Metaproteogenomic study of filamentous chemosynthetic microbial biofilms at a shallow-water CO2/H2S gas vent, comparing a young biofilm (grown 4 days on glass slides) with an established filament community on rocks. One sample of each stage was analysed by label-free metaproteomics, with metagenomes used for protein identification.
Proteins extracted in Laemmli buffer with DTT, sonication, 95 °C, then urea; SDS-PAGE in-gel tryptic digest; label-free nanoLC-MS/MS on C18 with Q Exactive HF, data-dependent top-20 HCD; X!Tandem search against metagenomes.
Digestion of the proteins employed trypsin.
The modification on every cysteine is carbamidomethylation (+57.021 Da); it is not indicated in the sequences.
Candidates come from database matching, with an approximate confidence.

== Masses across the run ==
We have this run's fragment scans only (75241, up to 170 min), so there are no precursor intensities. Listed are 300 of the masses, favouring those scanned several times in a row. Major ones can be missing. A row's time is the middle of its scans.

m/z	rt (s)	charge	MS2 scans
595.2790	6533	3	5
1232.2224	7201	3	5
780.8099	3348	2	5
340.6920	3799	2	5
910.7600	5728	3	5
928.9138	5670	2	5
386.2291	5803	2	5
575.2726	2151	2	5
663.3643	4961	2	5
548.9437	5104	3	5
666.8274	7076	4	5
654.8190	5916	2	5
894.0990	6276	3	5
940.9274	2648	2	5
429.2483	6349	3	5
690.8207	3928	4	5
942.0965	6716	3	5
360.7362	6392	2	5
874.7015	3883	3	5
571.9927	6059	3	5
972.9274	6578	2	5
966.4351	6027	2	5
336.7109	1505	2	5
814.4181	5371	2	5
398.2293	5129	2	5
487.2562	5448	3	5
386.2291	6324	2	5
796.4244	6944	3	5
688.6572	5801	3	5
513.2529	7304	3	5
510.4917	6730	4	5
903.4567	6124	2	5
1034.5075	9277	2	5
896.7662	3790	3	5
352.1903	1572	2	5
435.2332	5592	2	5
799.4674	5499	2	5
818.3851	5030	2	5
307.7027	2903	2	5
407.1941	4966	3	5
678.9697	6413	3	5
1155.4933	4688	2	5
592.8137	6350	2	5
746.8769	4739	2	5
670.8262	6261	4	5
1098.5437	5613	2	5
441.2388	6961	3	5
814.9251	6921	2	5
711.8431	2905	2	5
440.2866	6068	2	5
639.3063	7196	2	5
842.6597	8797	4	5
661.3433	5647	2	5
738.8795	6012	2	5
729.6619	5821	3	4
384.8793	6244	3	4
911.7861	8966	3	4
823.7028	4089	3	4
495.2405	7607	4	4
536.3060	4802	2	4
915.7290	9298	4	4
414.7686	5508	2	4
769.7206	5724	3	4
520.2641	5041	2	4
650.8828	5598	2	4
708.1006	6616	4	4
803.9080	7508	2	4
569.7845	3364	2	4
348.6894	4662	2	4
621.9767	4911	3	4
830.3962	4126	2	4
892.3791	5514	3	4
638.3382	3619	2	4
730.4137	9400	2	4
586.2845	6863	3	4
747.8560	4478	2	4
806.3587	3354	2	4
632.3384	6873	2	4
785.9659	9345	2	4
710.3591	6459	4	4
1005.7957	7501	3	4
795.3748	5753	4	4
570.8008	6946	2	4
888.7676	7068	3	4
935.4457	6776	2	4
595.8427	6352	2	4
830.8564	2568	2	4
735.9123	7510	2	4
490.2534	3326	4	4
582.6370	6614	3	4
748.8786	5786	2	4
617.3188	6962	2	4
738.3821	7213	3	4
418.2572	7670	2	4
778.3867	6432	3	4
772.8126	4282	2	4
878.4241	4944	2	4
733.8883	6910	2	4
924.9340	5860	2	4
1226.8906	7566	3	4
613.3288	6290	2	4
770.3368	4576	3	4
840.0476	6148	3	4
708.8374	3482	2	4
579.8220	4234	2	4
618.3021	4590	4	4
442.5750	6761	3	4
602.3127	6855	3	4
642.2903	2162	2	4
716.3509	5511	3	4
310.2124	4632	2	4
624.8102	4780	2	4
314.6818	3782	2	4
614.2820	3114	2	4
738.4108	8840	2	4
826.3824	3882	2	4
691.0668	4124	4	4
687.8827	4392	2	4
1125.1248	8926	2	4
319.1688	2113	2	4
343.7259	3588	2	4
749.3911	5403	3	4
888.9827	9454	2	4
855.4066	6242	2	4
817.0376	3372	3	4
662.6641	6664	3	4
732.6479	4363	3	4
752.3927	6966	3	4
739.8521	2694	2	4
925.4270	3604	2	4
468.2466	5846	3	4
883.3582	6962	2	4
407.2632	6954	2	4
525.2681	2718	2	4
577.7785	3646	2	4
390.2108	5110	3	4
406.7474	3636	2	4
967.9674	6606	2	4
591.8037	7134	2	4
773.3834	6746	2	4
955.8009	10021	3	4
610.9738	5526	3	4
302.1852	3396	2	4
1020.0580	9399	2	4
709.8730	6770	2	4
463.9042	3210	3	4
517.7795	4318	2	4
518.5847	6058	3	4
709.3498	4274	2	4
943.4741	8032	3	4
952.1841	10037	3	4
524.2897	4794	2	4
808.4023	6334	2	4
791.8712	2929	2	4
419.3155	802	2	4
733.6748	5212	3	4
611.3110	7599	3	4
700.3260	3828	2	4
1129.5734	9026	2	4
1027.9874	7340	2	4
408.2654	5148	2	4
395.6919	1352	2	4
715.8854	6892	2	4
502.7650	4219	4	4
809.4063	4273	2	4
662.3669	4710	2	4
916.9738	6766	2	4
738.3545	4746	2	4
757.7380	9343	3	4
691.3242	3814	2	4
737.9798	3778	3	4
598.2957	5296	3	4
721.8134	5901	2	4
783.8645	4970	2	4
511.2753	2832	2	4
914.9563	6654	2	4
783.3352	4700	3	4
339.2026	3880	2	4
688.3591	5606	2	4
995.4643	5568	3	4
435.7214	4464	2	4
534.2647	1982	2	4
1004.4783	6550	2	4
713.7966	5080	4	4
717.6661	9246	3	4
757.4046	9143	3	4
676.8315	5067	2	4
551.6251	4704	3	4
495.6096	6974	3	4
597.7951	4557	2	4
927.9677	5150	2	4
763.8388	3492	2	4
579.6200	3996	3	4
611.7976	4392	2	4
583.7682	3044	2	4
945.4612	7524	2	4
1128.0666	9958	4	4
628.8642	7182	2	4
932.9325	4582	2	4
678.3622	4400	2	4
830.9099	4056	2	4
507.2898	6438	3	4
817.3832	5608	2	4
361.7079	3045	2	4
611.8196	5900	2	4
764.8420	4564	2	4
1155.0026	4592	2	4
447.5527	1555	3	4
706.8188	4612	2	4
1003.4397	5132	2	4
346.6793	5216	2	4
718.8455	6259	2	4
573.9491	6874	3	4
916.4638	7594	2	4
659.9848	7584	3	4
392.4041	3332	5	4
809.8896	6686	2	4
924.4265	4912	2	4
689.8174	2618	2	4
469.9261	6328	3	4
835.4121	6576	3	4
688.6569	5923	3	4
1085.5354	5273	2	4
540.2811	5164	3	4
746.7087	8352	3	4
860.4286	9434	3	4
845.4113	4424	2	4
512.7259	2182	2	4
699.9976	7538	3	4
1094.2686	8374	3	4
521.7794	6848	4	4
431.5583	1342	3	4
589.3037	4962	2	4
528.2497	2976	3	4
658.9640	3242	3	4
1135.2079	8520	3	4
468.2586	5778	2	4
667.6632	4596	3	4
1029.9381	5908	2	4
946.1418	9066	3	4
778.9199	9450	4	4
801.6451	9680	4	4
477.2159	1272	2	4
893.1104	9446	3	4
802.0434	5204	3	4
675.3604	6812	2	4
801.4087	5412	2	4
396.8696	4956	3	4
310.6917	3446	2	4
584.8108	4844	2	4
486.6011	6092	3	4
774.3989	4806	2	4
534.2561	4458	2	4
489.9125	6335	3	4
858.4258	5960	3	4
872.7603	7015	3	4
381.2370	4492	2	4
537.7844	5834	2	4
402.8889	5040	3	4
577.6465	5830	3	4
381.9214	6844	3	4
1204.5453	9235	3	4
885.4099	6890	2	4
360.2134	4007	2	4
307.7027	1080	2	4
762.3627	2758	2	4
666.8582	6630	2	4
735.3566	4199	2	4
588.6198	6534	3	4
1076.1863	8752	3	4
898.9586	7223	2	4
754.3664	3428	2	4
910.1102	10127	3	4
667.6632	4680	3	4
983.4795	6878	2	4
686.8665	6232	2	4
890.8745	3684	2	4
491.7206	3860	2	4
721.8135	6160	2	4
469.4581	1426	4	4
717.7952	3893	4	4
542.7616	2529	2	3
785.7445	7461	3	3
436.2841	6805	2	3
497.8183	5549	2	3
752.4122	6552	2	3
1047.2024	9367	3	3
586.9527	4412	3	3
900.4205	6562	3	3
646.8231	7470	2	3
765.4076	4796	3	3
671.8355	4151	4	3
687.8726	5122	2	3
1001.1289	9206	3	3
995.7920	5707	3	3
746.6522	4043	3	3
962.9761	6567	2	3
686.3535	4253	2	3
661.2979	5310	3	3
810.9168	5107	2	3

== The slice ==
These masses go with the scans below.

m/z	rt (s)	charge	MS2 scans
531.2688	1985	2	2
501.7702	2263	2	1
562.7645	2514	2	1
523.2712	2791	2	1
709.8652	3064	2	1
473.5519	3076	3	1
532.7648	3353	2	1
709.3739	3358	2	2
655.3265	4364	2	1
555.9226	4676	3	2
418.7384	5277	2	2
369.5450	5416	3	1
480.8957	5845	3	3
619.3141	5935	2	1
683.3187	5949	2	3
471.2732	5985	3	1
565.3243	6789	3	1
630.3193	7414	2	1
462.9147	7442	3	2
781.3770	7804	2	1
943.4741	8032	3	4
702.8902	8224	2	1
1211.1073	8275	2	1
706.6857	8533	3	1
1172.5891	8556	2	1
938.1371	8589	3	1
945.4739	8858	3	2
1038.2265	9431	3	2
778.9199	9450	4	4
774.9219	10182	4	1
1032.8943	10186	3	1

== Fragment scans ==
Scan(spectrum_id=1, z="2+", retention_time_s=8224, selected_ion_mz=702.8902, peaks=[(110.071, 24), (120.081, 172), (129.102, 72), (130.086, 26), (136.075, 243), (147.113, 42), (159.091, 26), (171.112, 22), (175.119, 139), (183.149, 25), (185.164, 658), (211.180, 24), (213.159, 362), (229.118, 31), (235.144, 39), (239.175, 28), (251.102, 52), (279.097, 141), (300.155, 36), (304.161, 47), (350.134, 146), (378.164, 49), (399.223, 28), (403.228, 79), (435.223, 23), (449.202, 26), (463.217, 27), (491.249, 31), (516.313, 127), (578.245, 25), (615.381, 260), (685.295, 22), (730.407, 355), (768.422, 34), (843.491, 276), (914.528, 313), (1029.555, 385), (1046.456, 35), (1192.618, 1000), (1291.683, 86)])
ID: no reliable match

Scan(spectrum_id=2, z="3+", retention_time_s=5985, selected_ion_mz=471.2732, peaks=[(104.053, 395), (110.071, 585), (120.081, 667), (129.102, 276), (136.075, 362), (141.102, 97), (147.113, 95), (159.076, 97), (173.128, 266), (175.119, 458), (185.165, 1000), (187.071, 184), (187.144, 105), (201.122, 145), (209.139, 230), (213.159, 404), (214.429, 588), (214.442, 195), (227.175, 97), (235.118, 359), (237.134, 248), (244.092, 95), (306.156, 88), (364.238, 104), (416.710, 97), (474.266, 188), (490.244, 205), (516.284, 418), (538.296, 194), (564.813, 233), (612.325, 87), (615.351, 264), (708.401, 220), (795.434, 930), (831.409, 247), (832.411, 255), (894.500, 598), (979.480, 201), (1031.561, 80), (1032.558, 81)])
ID: IVAPHVSGIYLSR [0.50]; LVAPHVSGIYLSR [0.50]
Peak identities (top candidate): 175.119: y1, 538.296: y4, 708.401: y6, 795.434: y7, 894.500: y8, 1031.561: y9, 516.284: y9++, 564.813: y10++, 213.159: b2, 185.165: a2, 173.128: int. LS-CO, 201.122: int. LS, 209.139: int. HV-CO, 235.118: int. PH, 237.134: int. HV, 306.156: int. APH, 110.071: imm. H, 136.075: imm. Y, 1032.558: y9 iso1

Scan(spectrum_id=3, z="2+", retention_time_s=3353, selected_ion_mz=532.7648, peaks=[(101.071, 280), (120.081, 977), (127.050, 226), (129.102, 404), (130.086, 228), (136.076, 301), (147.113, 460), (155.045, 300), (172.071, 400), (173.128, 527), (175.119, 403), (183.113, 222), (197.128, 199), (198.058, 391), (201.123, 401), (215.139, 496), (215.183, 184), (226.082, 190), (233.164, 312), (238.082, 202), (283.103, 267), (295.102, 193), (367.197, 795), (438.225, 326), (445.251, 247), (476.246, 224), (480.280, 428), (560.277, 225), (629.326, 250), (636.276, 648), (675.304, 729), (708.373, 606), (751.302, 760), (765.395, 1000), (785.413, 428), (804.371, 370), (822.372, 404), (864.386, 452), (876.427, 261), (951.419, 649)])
ID: GNQGPMLGYK [0.99]
Peak identities: 147.113: y1, 367.197: y3, 480.280: y4, 708.373: y6, 765.395: y7, 172.071: b2, 129.102: y1-H2O, 130.086: y1-NH3, 876.427: y8-NH3, 155.045: b2-NH3, 283.103: b3-NH3, 101.071: imm. Q, 136.076: imm. Y

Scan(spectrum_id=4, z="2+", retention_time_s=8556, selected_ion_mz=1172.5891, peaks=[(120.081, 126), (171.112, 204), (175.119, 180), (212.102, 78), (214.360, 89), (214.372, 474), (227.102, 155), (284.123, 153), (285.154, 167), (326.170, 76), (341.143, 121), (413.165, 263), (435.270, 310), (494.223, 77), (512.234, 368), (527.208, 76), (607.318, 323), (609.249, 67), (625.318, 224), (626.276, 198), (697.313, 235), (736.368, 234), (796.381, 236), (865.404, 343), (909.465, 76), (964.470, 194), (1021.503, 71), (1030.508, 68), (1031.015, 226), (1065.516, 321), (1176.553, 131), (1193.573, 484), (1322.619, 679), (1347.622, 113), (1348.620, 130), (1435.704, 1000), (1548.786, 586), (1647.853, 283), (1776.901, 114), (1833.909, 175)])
ID: unidentified

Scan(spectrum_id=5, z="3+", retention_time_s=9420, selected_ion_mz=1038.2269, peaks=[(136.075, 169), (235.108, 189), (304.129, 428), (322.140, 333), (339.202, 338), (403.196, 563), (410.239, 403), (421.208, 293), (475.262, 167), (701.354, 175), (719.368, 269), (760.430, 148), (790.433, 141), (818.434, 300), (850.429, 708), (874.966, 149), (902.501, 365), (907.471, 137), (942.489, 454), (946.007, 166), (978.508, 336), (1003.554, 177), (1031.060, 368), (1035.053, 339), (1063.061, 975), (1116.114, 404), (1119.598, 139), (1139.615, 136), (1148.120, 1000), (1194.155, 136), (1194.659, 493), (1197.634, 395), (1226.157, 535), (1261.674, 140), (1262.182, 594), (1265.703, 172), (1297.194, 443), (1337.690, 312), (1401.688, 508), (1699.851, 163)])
ID: AYSVVAAGVGLGLAALGGAIGM(ox)GHTAAATIAGTAR [0.99]
Peak identities: 475.262: y5, 760.430: y8, 902.501: y10, 1003.554: y11, 1197.634: y13, 1401.688: y15, 701.354: y15++, 1699.851: y19, 850.429: y19++, 942.489: y21++, 1063.061: y24++, 1119.598: y25++, 1148.120: y26++, 1226.157: y28++, 1261.674: y29++, 1297.194: y30++, 235.108: b2, 322.140: b3, 421.208: b4, 719.368: b8, 818.434: b9, 1337.690: y15-CH4SO, 1031.060: y24-CH4SO++, 1116.114: y26-CH4SO++, 1194.155: y28-CH4SO++, 304.129: b3-H2O, 403.196: b4-H2O, 136.075: imm. Y

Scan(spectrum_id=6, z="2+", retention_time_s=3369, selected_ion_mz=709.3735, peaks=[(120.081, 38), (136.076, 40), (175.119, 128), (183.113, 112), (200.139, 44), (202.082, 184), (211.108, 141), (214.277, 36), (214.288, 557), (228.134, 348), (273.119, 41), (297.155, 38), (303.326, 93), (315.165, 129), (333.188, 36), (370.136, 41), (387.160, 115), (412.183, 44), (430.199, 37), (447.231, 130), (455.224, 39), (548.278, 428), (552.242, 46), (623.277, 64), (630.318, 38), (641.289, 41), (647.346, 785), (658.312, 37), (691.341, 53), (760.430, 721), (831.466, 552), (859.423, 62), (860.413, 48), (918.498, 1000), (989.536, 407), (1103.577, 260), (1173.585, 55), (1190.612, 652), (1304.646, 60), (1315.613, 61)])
ID: INSNASAIVTNSAR [0.99]
Peak identities: 175.119: y1, 333.188: y3, 447.231: y4, 548.278: y5, 647.346: y6, 760.430: y7, 831.466: y8, 918.498: y9, 989.536: y10, 1103.577: y11, 1190.612: y12, 1304.646: y13, 228.134: b2, 315.165: b3, 658.312: b7, 430.199: y4-NH3, 630.318: y6-NH3, 1173.585: y12-NH3, 211.108: b2-NH3, 297.155: b3-H2O, 412.183: b4-NH3, 641.289: b7-NH3, 200.139: a2, 202.082: int. NS, 273.119: int. SNA, 387.160: int. NSNA

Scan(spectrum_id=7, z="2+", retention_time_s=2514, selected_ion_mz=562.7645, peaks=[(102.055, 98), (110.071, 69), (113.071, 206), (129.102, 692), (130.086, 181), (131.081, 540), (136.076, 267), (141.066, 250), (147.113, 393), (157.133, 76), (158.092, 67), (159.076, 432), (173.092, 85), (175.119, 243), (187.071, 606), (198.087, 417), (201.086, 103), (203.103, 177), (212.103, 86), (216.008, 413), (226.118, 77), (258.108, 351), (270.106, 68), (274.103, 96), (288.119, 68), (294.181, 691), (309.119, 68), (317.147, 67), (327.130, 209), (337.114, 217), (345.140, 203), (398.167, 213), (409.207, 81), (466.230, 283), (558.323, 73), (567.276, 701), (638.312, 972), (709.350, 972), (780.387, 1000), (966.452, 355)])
ID: GTGEAAATGDFK [0.99]
Peak identities: 147.113: y1, 294.181: y2, 409.207: y3, 466.230: y4, 567.276: y5, 638.312: y6, 709.350: y7, 780.387: y8, 966.452: y10, 159.076: b2, 345.140: b4, 129.102: y1-H2O, 130.086: y1-NH3, 141.066: b2-H2O, 198.087: b3-H2O, 327.130: b4-H2O, 398.167: b5-H2O, 131.081: a2, 317.147: a4, 173.092: int. AT, 187.071: int. GE, 201.086: int. EA, 258.108: int. GEA, 270.106: int. TGE-H2O, 274.103: int. TGD, 288.119: int. TGE, 102.055: imm. E

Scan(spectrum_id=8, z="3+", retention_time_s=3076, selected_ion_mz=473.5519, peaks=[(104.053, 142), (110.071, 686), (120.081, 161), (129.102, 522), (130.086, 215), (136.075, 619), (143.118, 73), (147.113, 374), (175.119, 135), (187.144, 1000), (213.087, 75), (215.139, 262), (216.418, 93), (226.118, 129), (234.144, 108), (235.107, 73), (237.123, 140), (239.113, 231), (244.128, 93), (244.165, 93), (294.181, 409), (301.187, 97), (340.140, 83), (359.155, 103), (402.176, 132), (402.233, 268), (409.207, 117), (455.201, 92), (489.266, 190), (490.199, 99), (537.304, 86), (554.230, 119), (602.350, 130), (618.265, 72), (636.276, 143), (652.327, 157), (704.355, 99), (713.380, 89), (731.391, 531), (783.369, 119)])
ID: HTYAYMDKDFK [0.99]
Peak identities: 147.113: y1, 294.181: y2, 409.207: y3, 537.304: y4, 652.327: y5, 783.369: y6, 239.113: b2, 402.176: b3, 636.276: b5, 129.102: y1-H2O, 130.086: y1-NH3, 455.201: b4-H2O, 618.265: b5-H2O, 554.230: b9-H2O++, 235.107: int. YA, 244.128: int. DK, 359.155: int. DKD, 490.199: int. MDKD, 104.053: imm. M, 110.071: imm. H, 120.081: imm. F, 136.075: imm. Y

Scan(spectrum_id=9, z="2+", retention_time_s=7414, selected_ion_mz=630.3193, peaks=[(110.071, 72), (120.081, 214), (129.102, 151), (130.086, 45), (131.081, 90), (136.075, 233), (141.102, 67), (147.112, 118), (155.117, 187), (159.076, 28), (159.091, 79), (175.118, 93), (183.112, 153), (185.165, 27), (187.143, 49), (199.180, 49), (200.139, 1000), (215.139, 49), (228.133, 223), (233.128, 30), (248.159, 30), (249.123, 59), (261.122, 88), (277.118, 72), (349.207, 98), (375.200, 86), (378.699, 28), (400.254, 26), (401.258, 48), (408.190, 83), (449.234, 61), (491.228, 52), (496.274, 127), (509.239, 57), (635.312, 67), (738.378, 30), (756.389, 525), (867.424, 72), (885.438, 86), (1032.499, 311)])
ID: NIFEPYFTTK [0.99]
Peak identities: 147.112: y1, 248.159: y2, 349.207: y3, 496.274: y4, 756.389: y6, 378.699: y6++, 885.438: y7, 1032.499: y8, 228.133: b2, 375.200: b3, 129.102: y1-H2O, 130.086: y1-NH3, 738.378: y6-H2O, 867.424: y7-H2O, 200.139: a2, 233.128: int. PY-CO, 249.123: int. FT, 261.122: int. PY, 277.118: int. FE, 408.190: int. PYF, 509.239: int. PYFT, 120.081: imm. F, 136.075: imm. Y

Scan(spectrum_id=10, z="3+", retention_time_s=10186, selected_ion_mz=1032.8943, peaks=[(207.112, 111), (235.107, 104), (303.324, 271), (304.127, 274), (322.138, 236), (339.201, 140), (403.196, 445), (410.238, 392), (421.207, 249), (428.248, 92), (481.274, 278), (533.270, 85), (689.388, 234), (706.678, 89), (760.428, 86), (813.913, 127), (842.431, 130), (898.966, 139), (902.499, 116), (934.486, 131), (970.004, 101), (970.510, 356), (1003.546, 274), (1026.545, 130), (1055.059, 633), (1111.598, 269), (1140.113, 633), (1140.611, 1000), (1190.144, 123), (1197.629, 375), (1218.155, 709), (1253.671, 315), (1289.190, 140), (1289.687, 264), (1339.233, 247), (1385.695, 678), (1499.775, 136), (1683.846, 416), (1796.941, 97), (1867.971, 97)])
Compared with scan 5, the neutral mass is about 16.00 Da lighter. The peaks in common include that scan's b2, b3, b4, y8, y10, y11 and y13. Moved by the same mass, divided by the ion's charge: scan 5's y15 to 1385.695, y19 to 1683.846, y19++ to 842.431, y21++ to 934.486, y24++ to 1055.059.
ID: AYSVVAAGVGLGLAALGGAIGMGHTAAATIAGTAR [0.99]
Peak identities: 689.388: y7, 760.428: y8, 902.499: y10, 1003.546: y11, 1140.611: y12, 1197.629: y13, 1385.695: y15, 813.913: y18++, 1683.846: y19, 842.431: y19++, 1796.941: y20, 898.966: y20++, 1867.971: y21, 934.486: y21++, 970.004: y22++, 1026.545: y23++, 1055.059: y24++, 1111.598: y25++, 1140.113: y26++, 1218.155: y28++, 1253.671: y29++, 1289.190: y30++, 235.107: b2, 322.138: b3, 421.207: b4, 304.127: b3-H2O, 403.196: b4-H2O, 207.112: a2, 1289.687: y30++ iso1

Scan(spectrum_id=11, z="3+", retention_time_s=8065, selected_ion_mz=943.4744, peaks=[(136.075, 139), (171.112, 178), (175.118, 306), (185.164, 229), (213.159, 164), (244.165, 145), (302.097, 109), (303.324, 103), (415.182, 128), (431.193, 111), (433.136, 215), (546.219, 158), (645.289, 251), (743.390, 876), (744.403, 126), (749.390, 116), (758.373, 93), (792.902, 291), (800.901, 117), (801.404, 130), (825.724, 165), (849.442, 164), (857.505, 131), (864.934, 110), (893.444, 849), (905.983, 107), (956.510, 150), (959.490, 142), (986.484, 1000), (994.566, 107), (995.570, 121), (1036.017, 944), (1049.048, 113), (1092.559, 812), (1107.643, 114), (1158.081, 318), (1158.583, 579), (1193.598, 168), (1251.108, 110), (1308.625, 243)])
ID: VATDEESGQTIISGM(ox)GELHLEILVDR [0.90]
Peak identities: 175.118: y1, 857.505: y7, 994.566: y8, 1107.643: y9, 749.390: y13++, 792.902: y14++, 849.442: y15++, 905.983: y16++, 956.510: y17++, 1049.048: y19++, 1092.559: y20++, 171.112: b2, 244.165: a3, 995.570: y8 iso1

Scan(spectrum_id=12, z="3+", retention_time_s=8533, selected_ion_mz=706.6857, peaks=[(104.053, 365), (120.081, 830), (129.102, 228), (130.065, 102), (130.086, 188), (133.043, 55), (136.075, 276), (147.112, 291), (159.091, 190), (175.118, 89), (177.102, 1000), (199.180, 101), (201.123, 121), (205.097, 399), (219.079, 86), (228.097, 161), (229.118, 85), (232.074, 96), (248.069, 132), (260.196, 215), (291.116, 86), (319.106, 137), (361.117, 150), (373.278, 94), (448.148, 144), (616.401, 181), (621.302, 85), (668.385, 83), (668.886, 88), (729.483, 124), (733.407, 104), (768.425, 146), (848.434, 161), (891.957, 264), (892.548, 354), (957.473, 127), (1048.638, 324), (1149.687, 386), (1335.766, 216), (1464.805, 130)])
ID: unidentified

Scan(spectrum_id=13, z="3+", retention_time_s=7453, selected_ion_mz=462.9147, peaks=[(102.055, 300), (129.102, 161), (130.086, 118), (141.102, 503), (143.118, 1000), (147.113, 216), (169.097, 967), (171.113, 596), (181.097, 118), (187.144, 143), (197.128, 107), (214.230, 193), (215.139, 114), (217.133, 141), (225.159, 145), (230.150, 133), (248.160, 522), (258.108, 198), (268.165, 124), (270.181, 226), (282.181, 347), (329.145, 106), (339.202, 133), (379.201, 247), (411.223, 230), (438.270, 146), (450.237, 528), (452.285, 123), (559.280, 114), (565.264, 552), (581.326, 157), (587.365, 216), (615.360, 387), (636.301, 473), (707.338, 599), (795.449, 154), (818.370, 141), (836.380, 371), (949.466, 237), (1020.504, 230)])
ID: GLVPAIEAADAMTK [0.99]
Peak identities: 147.113: y1, 248.160: y2, 379.201: y3, 450.237: y4, 565.264: y5, 636.301: y6, 707.338: y7, 836.380: y8, 949.466: y9, 1020.504: y10, 559.280: y11++, 171.113: b2, 270.181: b3, 438.270: b5, 129.102: y1-H2O, 130.086: y1-NH3, 230.150: y2-H2O, 181.097: y3-H2O++, 818.370: y8-H2O, 143.118: a2, 141.102: int. PA-CO, 169.097: int. PA, 197.128: int. VP, 258.108: int. AAD, 268.165: int. VPA, 282.181: int. PAI, 329.145: int. AADA, 411.223: int. PAIE, 102.055: imm. E

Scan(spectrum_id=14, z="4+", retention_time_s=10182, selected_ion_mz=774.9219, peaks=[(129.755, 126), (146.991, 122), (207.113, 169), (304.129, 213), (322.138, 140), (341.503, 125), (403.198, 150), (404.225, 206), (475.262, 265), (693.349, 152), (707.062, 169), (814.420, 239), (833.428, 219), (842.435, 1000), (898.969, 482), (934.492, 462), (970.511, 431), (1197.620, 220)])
Same neutral mass as scan 10, at another charge and at about the same time. Recurring here: scan 10's b3, y13, y19++, y20++ and y21++.
ID: AYSVVAAGVGLGLAALGGAIGMGHTAAATIAGTAR [0.60]
Peak identities: 404.225: y4, 475.262: y5, 1197.620: y13, 693.349: y15++, 842.435: y19++, 898.969: y20++, 934.492: y21++, 322.138: b3, 833.428: y19-H2O++, 304.129: b3-H2O, 403.198: b4-H2O, 207.113: a2

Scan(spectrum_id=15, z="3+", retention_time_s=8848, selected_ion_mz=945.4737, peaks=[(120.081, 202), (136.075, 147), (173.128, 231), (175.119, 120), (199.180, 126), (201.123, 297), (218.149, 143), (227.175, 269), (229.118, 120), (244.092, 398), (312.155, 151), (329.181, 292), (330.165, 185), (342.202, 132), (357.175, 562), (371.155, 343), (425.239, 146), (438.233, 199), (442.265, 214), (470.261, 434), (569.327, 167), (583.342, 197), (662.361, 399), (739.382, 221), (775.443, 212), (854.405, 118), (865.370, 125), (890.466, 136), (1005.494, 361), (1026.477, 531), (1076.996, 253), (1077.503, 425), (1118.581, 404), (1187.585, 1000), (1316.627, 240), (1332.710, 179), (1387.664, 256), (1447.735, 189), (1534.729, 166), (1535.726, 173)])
ID: GADVLLITPSADFFAEPHVDGLMGYAK [0.85]
Peak identities: 218.149: y2, 438.233: y4, 739.382: y7, 854.405: y8, 1187.585: y11, 1316.627: y12, 1387.664: y13, 1534.729: y14, 1026.477: y19++, 1076.996: y20++, 244.092: b3, 569.327: b6, 1447.735: b14, 201.123: y2-NH3, 199.180: int. LL-CO, 227.175: int. LL, 357.175: int. TPSA, 371.155: int. PSAD, 120.081: imm. F, 136.075: imm. Y, 1077.503: y20++ iso1, 1535.726: y14 iso1

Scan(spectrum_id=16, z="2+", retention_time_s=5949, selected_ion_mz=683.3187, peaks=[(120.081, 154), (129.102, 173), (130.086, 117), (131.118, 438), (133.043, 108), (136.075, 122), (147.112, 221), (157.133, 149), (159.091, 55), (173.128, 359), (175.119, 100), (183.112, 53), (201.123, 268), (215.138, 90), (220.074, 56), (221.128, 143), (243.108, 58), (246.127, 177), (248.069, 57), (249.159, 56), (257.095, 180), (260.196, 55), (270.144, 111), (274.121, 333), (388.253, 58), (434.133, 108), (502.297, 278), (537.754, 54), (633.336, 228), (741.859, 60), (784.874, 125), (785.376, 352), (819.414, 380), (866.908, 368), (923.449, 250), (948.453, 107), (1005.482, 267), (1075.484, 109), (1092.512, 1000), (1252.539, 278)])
ID: ICSGEWMNQLK [0.99]
Peak identities: 147.112: y1, 260.196: y2, 388.253: y3, 502.297: y4, 633.336: y5, 819.414: y6, 948.453: y7, 1005.482: y8, 1092.512: y9, 1252.539: y10, 274.121: b2, 129.102: y1-H2O, 130.086: y1-NH3, 1075.484: y9-NH3, 537.754: y9-H2O++, 246.127: a2, 220.074: int. CS-CO, 243.108: int. NQ, 248.069: int. CS, 434.133: int. CSGE, 133.043: imm. C(cam), 159.091: imm. W

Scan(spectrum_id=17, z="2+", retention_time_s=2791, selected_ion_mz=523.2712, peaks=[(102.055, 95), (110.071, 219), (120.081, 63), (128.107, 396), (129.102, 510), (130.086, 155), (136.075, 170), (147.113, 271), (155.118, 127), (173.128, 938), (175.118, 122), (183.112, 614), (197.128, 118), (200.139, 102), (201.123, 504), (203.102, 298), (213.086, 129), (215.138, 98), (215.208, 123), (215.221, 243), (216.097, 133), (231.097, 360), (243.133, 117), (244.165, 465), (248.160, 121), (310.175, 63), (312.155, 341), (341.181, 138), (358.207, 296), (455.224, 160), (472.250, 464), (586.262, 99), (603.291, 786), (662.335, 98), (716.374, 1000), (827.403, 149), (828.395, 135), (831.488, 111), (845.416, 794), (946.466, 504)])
ID: VTELMNNPK [0.99]
Peak identities: 147.113: y1, 244.165: y2, 358.207: y3, 472.250: y4, 603.291: y5, 716.374: y6, 845.416: y7, 946.466: y8, 201.123: b2, 129.102: y1-H2O, 130.086: y1-NH3, 341.181: y3-NH3, 455.224: y4-NH3, 586.262: y5-NH3, 827.403: y7-H2O, 828.395: y7-NH3, 183.112: b2-H2O, 312.155: b3-H2O, 173.128: a2, 203.102: int. TE-CO, 213.086: int. TE-H2O, 215.138: int. EL-CO, 231.097: int. TE, 243.133: int. EL, 102.055: imm. E

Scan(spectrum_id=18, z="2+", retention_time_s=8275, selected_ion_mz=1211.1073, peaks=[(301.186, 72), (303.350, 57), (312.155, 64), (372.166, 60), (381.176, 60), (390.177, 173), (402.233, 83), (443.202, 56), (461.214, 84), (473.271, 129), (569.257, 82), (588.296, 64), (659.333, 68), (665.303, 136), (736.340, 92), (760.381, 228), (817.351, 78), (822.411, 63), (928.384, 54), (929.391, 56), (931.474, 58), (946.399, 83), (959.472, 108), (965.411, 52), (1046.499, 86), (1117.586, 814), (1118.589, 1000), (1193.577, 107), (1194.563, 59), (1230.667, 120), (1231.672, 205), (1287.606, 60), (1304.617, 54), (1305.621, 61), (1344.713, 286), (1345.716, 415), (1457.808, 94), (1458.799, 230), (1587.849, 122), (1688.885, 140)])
ID: ELSSSTETEINLPFITADATGPK [0.90]
Peak identities: 301.186: y3, 402.233: y4, 473.271: y5, 588.296: y6, 659.333: y7, 760.381: y8, 1117.586: y11, 1230.667: y12, 1344.713: y13, 1457.808: y14, 1304.617: b12, 312.155: b3-H2O, 817.351: b8-H2O, 946.399: b9-H2O, 1118.589: y11 iso1, 1305.621: b12 iso1, 1345.716: y13 iso1

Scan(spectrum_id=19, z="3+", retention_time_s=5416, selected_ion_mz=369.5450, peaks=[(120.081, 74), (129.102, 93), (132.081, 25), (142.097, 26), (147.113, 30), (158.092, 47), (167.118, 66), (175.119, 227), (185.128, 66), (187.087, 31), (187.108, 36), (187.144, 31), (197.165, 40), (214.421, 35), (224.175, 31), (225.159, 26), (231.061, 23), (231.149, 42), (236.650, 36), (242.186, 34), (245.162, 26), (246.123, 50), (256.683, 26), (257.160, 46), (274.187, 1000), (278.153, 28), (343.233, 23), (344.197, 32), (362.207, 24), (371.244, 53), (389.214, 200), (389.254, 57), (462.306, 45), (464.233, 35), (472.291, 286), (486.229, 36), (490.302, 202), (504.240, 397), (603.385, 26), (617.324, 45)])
ID: KLFTLDDVR [0.99]
Peak identities: 175.119: y1, 274.187: y2, 389.214: y3, 504.240: y4, 617.324: y5, 242.186: b2, 389.254: b3, 490.302: b4, 603.385: b5, 158.092: y1-NH3, 257.160: y2-NH3, 486.229: y4-H2O, 224.175: b2-H2O, 225.159: b2-NH3, 371.244: b3-H2O, 472.291: b4-H2O, 236.650: b4-H2O++, 462.306: a4, 231.061: int. DD, 344.197: int. LFT-H2O, 362.207: int. LFT, 120.081: imm. F

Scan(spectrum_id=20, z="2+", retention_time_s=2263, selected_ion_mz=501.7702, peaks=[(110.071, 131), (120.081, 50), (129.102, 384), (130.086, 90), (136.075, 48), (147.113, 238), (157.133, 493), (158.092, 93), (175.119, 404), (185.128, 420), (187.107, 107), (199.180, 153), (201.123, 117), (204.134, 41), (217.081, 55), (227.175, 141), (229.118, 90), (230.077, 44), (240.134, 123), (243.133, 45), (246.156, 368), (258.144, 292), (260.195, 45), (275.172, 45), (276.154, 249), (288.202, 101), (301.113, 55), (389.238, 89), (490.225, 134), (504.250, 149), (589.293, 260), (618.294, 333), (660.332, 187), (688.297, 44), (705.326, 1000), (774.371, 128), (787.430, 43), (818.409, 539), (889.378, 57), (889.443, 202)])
ID: not identified

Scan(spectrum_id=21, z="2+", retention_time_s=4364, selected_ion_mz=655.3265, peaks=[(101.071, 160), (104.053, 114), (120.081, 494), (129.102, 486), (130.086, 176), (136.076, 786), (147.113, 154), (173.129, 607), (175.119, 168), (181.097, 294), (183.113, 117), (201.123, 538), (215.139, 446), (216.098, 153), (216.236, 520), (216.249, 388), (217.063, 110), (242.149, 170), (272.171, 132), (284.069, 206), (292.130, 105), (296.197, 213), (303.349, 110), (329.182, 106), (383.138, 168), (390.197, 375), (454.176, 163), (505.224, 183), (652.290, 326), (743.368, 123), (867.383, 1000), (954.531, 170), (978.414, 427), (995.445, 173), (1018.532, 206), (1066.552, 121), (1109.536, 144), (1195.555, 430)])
ID: ISLQSQFDNEK picked at isotope +1 [0.99]
Peak identities: 147.113: y1, 390.197: y3, 505.224: y4, 652.290: y5, 867.383: y7, 995.445: y8, 1195.555: y10, 201.123: b2, 129.102: y1-H2O, 130.086: y1-NH3, 978.414: y8-NH3, 183.113: b2-H2O, 296.197: b3-H2O, 173.129: a2, 216.098: int. QS, 242.149: int. LQ, 329.182: int. SLQ, 101.071: imm. Q, 120.081: imm. F

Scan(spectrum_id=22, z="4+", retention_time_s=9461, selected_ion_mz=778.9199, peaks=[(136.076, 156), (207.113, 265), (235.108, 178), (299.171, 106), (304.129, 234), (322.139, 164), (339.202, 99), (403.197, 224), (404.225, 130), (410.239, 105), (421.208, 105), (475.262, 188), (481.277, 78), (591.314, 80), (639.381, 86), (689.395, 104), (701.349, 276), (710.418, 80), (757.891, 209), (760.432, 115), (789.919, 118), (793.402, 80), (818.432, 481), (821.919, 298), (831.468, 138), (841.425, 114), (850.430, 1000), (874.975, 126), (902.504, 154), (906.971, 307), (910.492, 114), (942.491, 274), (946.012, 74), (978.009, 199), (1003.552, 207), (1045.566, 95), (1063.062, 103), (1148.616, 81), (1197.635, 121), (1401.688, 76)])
Same neutral mass as scan 5, at another charge. The peaks in common include that scan's y10, y11, y13, y15, y15++, y19++, y21++ and y24++.
ID: AYSVVAAGVGLGLAALGGAIGM(ox)GHTAAATIAGTAR [0.99]
Peak identities: 404.225: y4, 475.262: y5, 689.395: y7, 760.432: y8, 831.468: y9, 902.504: y10, 1003.552: y11, 1197.635: y13, 1401.688: y15, 701.349: y15++, 757.891: y16++, 793.402: y17++, 821.919: y18++, 850.430: y19++, 906.971: y20++, 942.491: y21++, 978.009: y22++, 1063.062: y24++, 235.108: b2, 322.139: b3, 421.208: b4, 591.314: b6, 818.432: b9, 1045.566: b12, 789.919: y18-CH4SO++, 841.425: y19-H2O++, 874.975: y20-CH4SO++, 910.492: y21-CH4SO++, 946.012: y22-CH4SO++, 304.129: b3-H2O, 403.197: b4-H2O, 207.113: a2, 299.171: int. VAAG, 136.076: imm. Y

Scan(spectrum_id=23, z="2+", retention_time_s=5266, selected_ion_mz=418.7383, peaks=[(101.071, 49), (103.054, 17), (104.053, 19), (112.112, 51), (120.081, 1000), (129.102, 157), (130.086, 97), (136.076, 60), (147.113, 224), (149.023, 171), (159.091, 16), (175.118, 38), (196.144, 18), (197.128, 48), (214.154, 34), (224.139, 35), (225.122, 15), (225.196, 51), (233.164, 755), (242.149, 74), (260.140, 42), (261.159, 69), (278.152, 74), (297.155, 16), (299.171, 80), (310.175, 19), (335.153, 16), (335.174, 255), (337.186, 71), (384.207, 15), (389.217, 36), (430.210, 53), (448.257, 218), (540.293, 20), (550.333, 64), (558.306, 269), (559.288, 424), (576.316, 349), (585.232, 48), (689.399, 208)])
ID: FIQLGMK [0.95]
Peak identities: 147.113: y1, 278.152: y2, 335.174: y3, 448.257: y4, 576.316: y5, 689.399: y6, 261.159: b2, 389.217: b3, 129.102: y1-H2O, 130.086: y1-NH3, 260.140: y2-H2O, 559.288: y5-NH3, 233.164: a2, 214.154: int. IQ-CO, 242.149: int. IQ, 299.171: int. QLG, 430.210: int. QLGM, 101.071: imm. Q, 104.053: imm. M, 120.081: imm. F

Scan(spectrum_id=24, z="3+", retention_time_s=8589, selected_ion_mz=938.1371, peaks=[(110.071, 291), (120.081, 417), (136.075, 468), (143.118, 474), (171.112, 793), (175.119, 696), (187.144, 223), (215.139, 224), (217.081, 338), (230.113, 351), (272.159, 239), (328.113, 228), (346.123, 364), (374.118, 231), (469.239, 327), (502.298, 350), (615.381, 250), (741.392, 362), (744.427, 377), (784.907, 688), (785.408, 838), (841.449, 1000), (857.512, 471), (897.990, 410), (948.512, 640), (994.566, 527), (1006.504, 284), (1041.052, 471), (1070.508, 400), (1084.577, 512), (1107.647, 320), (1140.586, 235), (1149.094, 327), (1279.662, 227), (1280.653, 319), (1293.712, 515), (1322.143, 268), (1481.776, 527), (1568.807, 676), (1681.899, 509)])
Compared with scan 11, this peptide measures about 16.01 Da lighter. The peaks in common include scan 11's b2, y1, y7, y8 and y9. Moved by the same mass, divided by the ion's charge: that scan's y13++ to 741.392, y14++ to 784.907, y15++ to 841.449, y16++ to 897.990, y17++ to 948.512.
ID: VATDEESGQTIISGMGELHLEILVDR [0.99]
Peak identities: 175.119: y1, 502.298: y4, 615.381: y5, 744.427: y6, 857.512: y7, 994.566: y8, 1107.647: y9, 1293.712: y11, 1481.776: y13, 741.392: y13++, 1568.807: y14, 784.907: y14++, 1681.899: y15, 841.449: y15++, 897.990: y16++, 948.512: y17++, 1041.052: y19++, 1084.577: y20++, 1149.094: y21++, 171.112: b2, 272.159: b3, 1140.586: y21-NH3++, 143.118: a2, 187.144: int. TI-CO, 215.139: int. TI, 217.081: int. TD, 230.113: int. QT, 328.113: int. TDE-H2O, 346.123: int. TDE, 374.118: int. DEE, 110.071: imm. H, 785.408: y14++ iso1

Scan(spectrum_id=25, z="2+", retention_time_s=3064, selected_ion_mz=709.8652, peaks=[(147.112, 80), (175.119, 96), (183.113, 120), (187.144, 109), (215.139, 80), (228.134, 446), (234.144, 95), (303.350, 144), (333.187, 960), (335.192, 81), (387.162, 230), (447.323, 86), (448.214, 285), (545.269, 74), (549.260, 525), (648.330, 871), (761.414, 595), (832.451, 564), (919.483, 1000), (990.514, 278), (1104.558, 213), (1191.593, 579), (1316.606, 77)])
Compared with scan 6, the neutral mass is about 0.98 Da heavier. Recurring here: that scan's b2, y1 and y3. Shifted by that mass: that scan's y4 to 448.214, y5 to 549.260, y6 to 648.330, y7 to 761.414, y8 to 832.451.
ID: INSNASAIVTN(deam)SAR [0.99]
Peak identities: 175.119: y1, 333.187: y3, 448.214: y4, 549.260: y5, 648.330: y6, 761.414: y7, 832.451: y8, 919.483: y9, 990.514: y10, 1104.558: y11, 1191.593: y12, 228.134: b2, 387.162: int. NSNA

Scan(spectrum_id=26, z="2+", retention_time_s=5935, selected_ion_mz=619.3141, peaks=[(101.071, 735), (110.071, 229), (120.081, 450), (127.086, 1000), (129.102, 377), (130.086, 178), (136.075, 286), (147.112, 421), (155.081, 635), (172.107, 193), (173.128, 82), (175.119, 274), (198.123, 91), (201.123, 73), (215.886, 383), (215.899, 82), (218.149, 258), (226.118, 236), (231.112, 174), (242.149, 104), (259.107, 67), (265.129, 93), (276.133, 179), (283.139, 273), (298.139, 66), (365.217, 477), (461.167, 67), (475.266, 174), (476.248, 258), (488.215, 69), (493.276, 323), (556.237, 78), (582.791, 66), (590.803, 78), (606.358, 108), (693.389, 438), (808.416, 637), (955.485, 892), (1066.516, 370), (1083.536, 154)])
ID: GPQFN(deam)SIQFAK [0.99]
Peak identities: 147.112: y1, 218.149: y2, 365.217: y3, 493.276: y4, 606.358: y5, 693.389: y6, 808.416: y7, 955.485: y8, 1083.536: y9, 590.803: y10++, 155.081: b2, 283.139: b3, 129.102: y1-H2O, 130.086: y1-NH3, 201.123: y2-NH3, 475.266: y4-H2O, 476.248: y4-NH3, 1066.516: y9-NH3, 265.129: b3-H2O, 127.086: a2, 198.123: int. PQ-CO, 226.118: int. PQ, 242.149: int. IQ, 276.133: int. QF, 488.215: int. PQFN(deam), 101.071: imm. Q, 120.081: imm. F

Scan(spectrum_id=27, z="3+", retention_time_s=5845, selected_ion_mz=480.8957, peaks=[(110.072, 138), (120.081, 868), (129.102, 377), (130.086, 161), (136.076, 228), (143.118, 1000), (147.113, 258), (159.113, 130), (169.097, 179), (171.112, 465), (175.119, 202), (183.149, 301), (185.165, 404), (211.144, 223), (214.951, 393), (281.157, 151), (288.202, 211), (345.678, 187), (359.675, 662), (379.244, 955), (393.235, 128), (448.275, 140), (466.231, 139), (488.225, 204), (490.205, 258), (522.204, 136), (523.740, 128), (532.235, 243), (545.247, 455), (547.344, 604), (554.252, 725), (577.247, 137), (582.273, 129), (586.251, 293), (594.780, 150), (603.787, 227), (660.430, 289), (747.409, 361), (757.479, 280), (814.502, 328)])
ID: GLVPAIEAADAM(ox)TK, carrying a calcium ion in place of two protons (+37.947 Da) at an undetermined site [0.40]
Peak identities: 147.113: y1, 466.231: y4, 586.251: y11++, 171.112: b2, 129.102: y1-H2O, 130.086: y1-NH3, 554.252: y11-CH4SO++, 577.247: y11-H2O++, 143.118: a2

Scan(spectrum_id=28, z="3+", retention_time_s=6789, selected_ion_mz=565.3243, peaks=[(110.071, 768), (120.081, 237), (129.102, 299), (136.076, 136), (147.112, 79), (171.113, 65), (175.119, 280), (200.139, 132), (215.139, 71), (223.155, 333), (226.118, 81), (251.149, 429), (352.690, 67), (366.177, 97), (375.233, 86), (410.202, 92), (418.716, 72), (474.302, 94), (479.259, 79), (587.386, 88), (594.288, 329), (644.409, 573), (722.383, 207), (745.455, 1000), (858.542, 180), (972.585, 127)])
ID: HLDIDKNITGLVISR [0.99]
Peak identities: 175.119: y1, 375.233: y3, 474.302: y4, 587.386: y5, 644.409: y6, 745.455: y7, 858.542: y8, 972.585: y9, 251.149: b2, 366.177: b3, 479.259: b4, 594.288: b5, 722.383: b6, 418.716: b7++, 352.690: b6-H2O++, 410.202: b7-NH3++, 223.155: a2, 171.113: int. GL, 215.139: int. IT, 110.071: imm. H

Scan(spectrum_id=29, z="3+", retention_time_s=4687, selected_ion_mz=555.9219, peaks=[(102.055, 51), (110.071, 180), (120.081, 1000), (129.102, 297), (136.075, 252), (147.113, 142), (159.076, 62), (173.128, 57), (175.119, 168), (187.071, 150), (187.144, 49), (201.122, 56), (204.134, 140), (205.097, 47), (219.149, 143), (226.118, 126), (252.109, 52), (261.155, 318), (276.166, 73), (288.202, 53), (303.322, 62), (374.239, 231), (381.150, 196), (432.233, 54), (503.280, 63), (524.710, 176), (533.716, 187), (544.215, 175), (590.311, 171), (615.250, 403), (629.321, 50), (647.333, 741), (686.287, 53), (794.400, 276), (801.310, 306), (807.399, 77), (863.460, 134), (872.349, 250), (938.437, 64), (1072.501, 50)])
ID: HNEYAADEFGSALGGK [0.99]
Peak identities: 147.113: y1, 204.134: y2, 261.155: y3, 374.239: y4, 252.109: b2, 381.150: b3, 544.215: b4, 615.250: b5, 686.287: b6, 801.310: b7, 129.102: y1-H2O, 159.076: int. SA, 187.071: int. AD, 205.097: int. FG, 102.055: imm. E, 110.071: imm. H, 120.081: imm. F, 136.075: imm. Y

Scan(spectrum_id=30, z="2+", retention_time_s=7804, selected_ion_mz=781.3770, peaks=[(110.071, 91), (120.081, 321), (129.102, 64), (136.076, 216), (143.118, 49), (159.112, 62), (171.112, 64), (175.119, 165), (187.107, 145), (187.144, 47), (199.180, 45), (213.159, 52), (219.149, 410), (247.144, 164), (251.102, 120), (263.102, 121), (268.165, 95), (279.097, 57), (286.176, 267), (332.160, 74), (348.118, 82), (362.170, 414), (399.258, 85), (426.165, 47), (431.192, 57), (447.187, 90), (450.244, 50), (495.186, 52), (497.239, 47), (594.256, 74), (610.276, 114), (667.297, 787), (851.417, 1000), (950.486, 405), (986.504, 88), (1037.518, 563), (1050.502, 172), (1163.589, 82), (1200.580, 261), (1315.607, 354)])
ID: VFDYSVALGCFQR [0.99]
Peak identities: 175.119: y1, 450.244: y3, 610.276: y4, 667.297: y5, 851.417: y7, 950.486: y8, 1037.518: y9, 1200.580: y10, 1315.607: y11, 247.144: b2, 362.170: b3, 594.256: b5-H2O, 219.149: a2, 143.118: int. VA-CO, 171.112: int. VA, 251.102: int. YS, 263.102: int. FD, 279.097: int. DY, 426.165: int. FDY, 120.081: imm. F, 136.076: imm. Y
Looks chimeric with: SVVIIGGGWGGLTM(ox)AK (2+), giving 187.107: b2, 286.176: b3, 399.258: b4, 1050.502: y11, 1163.589: y12

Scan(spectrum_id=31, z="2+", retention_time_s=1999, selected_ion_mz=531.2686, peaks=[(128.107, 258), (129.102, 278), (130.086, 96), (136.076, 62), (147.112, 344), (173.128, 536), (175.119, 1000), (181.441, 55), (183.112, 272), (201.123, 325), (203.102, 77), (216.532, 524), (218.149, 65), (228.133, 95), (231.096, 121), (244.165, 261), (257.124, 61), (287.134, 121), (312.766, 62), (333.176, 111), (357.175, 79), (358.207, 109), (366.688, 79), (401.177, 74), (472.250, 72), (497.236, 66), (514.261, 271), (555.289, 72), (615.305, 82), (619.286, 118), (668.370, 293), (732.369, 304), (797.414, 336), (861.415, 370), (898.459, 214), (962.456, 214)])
Compared with scan 17, the neutral mass is about 15.99 Da heavier. Shared peaks include scan 17's b2, y1, y2, y3 and y4. Shifted by that mass: scan 17's y5 to 619.286, y6 to 732.369, y7 to 861.415, y8 to 962.456.
ID: VTELM(ox)NNPK [0.99]
Peak identities: 147.112: y1, 244.165: y2, 358.207: y3, 472.250: y4, 619.286: y5, 732.369: y6, 366.688: y6++, 861.415: y7, 962.456: y8, 201.123: b2, 129.102: y1-H2O, 130.086: y1-NH3, 555.289: y5-CH4SO, 668.370: y6-CH4SO, 797.414: y7-CH4SO, 898.459: y8-CH4SO, 183.112: b2-H2O, 173.128: a2, 203.102: int. TE-CO, 231.096: int. TE

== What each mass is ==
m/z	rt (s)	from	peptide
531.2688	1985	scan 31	VTELM(ox)NNPK
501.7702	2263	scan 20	no label
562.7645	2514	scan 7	GTGEAAATGDFK
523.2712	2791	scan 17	VTELMNNPK
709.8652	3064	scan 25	INSNASAIVTN(deam)SAR
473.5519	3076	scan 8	HTYAYMDKDFK
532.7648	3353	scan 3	GNQGPMLGYK
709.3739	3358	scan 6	INSNASAIVTNSAR
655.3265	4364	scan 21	ISLQSQFDNEK picked at isotope +1
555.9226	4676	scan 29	HNEYAADEFGSALGGK
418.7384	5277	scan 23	FIQLGMK
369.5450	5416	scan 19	KLFTLDDVR
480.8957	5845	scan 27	GLVPAIEAADAM(ox)TK and a calcium ion in place of two protons (+37.947 Da), position not fixed by the fragments (only a guess)
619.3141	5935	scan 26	GPQFN(deam)SIQFAK
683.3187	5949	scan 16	ICSGEWMNQLK
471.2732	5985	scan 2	IVAPHVSGIYLSR (I or L uncertain)
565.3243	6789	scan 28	HLDIDKNITGLVISR
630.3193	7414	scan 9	NIFEPYFTTK
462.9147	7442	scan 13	GLVPAIEAADAMTK
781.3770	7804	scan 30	VFDYSVALGCFQR
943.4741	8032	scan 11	VATDEESGQTIISGM(ox)GELHLEILVDR
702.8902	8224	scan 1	no label
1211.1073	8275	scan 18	ELSSSTETEINLPFITADATGPK
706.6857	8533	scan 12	no label
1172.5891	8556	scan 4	no label
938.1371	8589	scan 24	VATDEESGQTIISGMGELHLEILVDR
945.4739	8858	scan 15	GADVLLITPSADFFAEPHVDGLMGYAK
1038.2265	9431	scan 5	AYSVVAAGVGLGLAALGGAIGM(ox)GHTAAATIAGTAR
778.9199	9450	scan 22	AYSVVAAGVGLGLAALGGAIGM(ox)GHTAAATIAGTAR
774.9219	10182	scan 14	AYSVVAAGVGLGLAALGGAIGMGHTAAATIAGTAR (uncertain)
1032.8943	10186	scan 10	AYSVVAAGVGLGLAALGGAIGMGHTAAATIAGTAR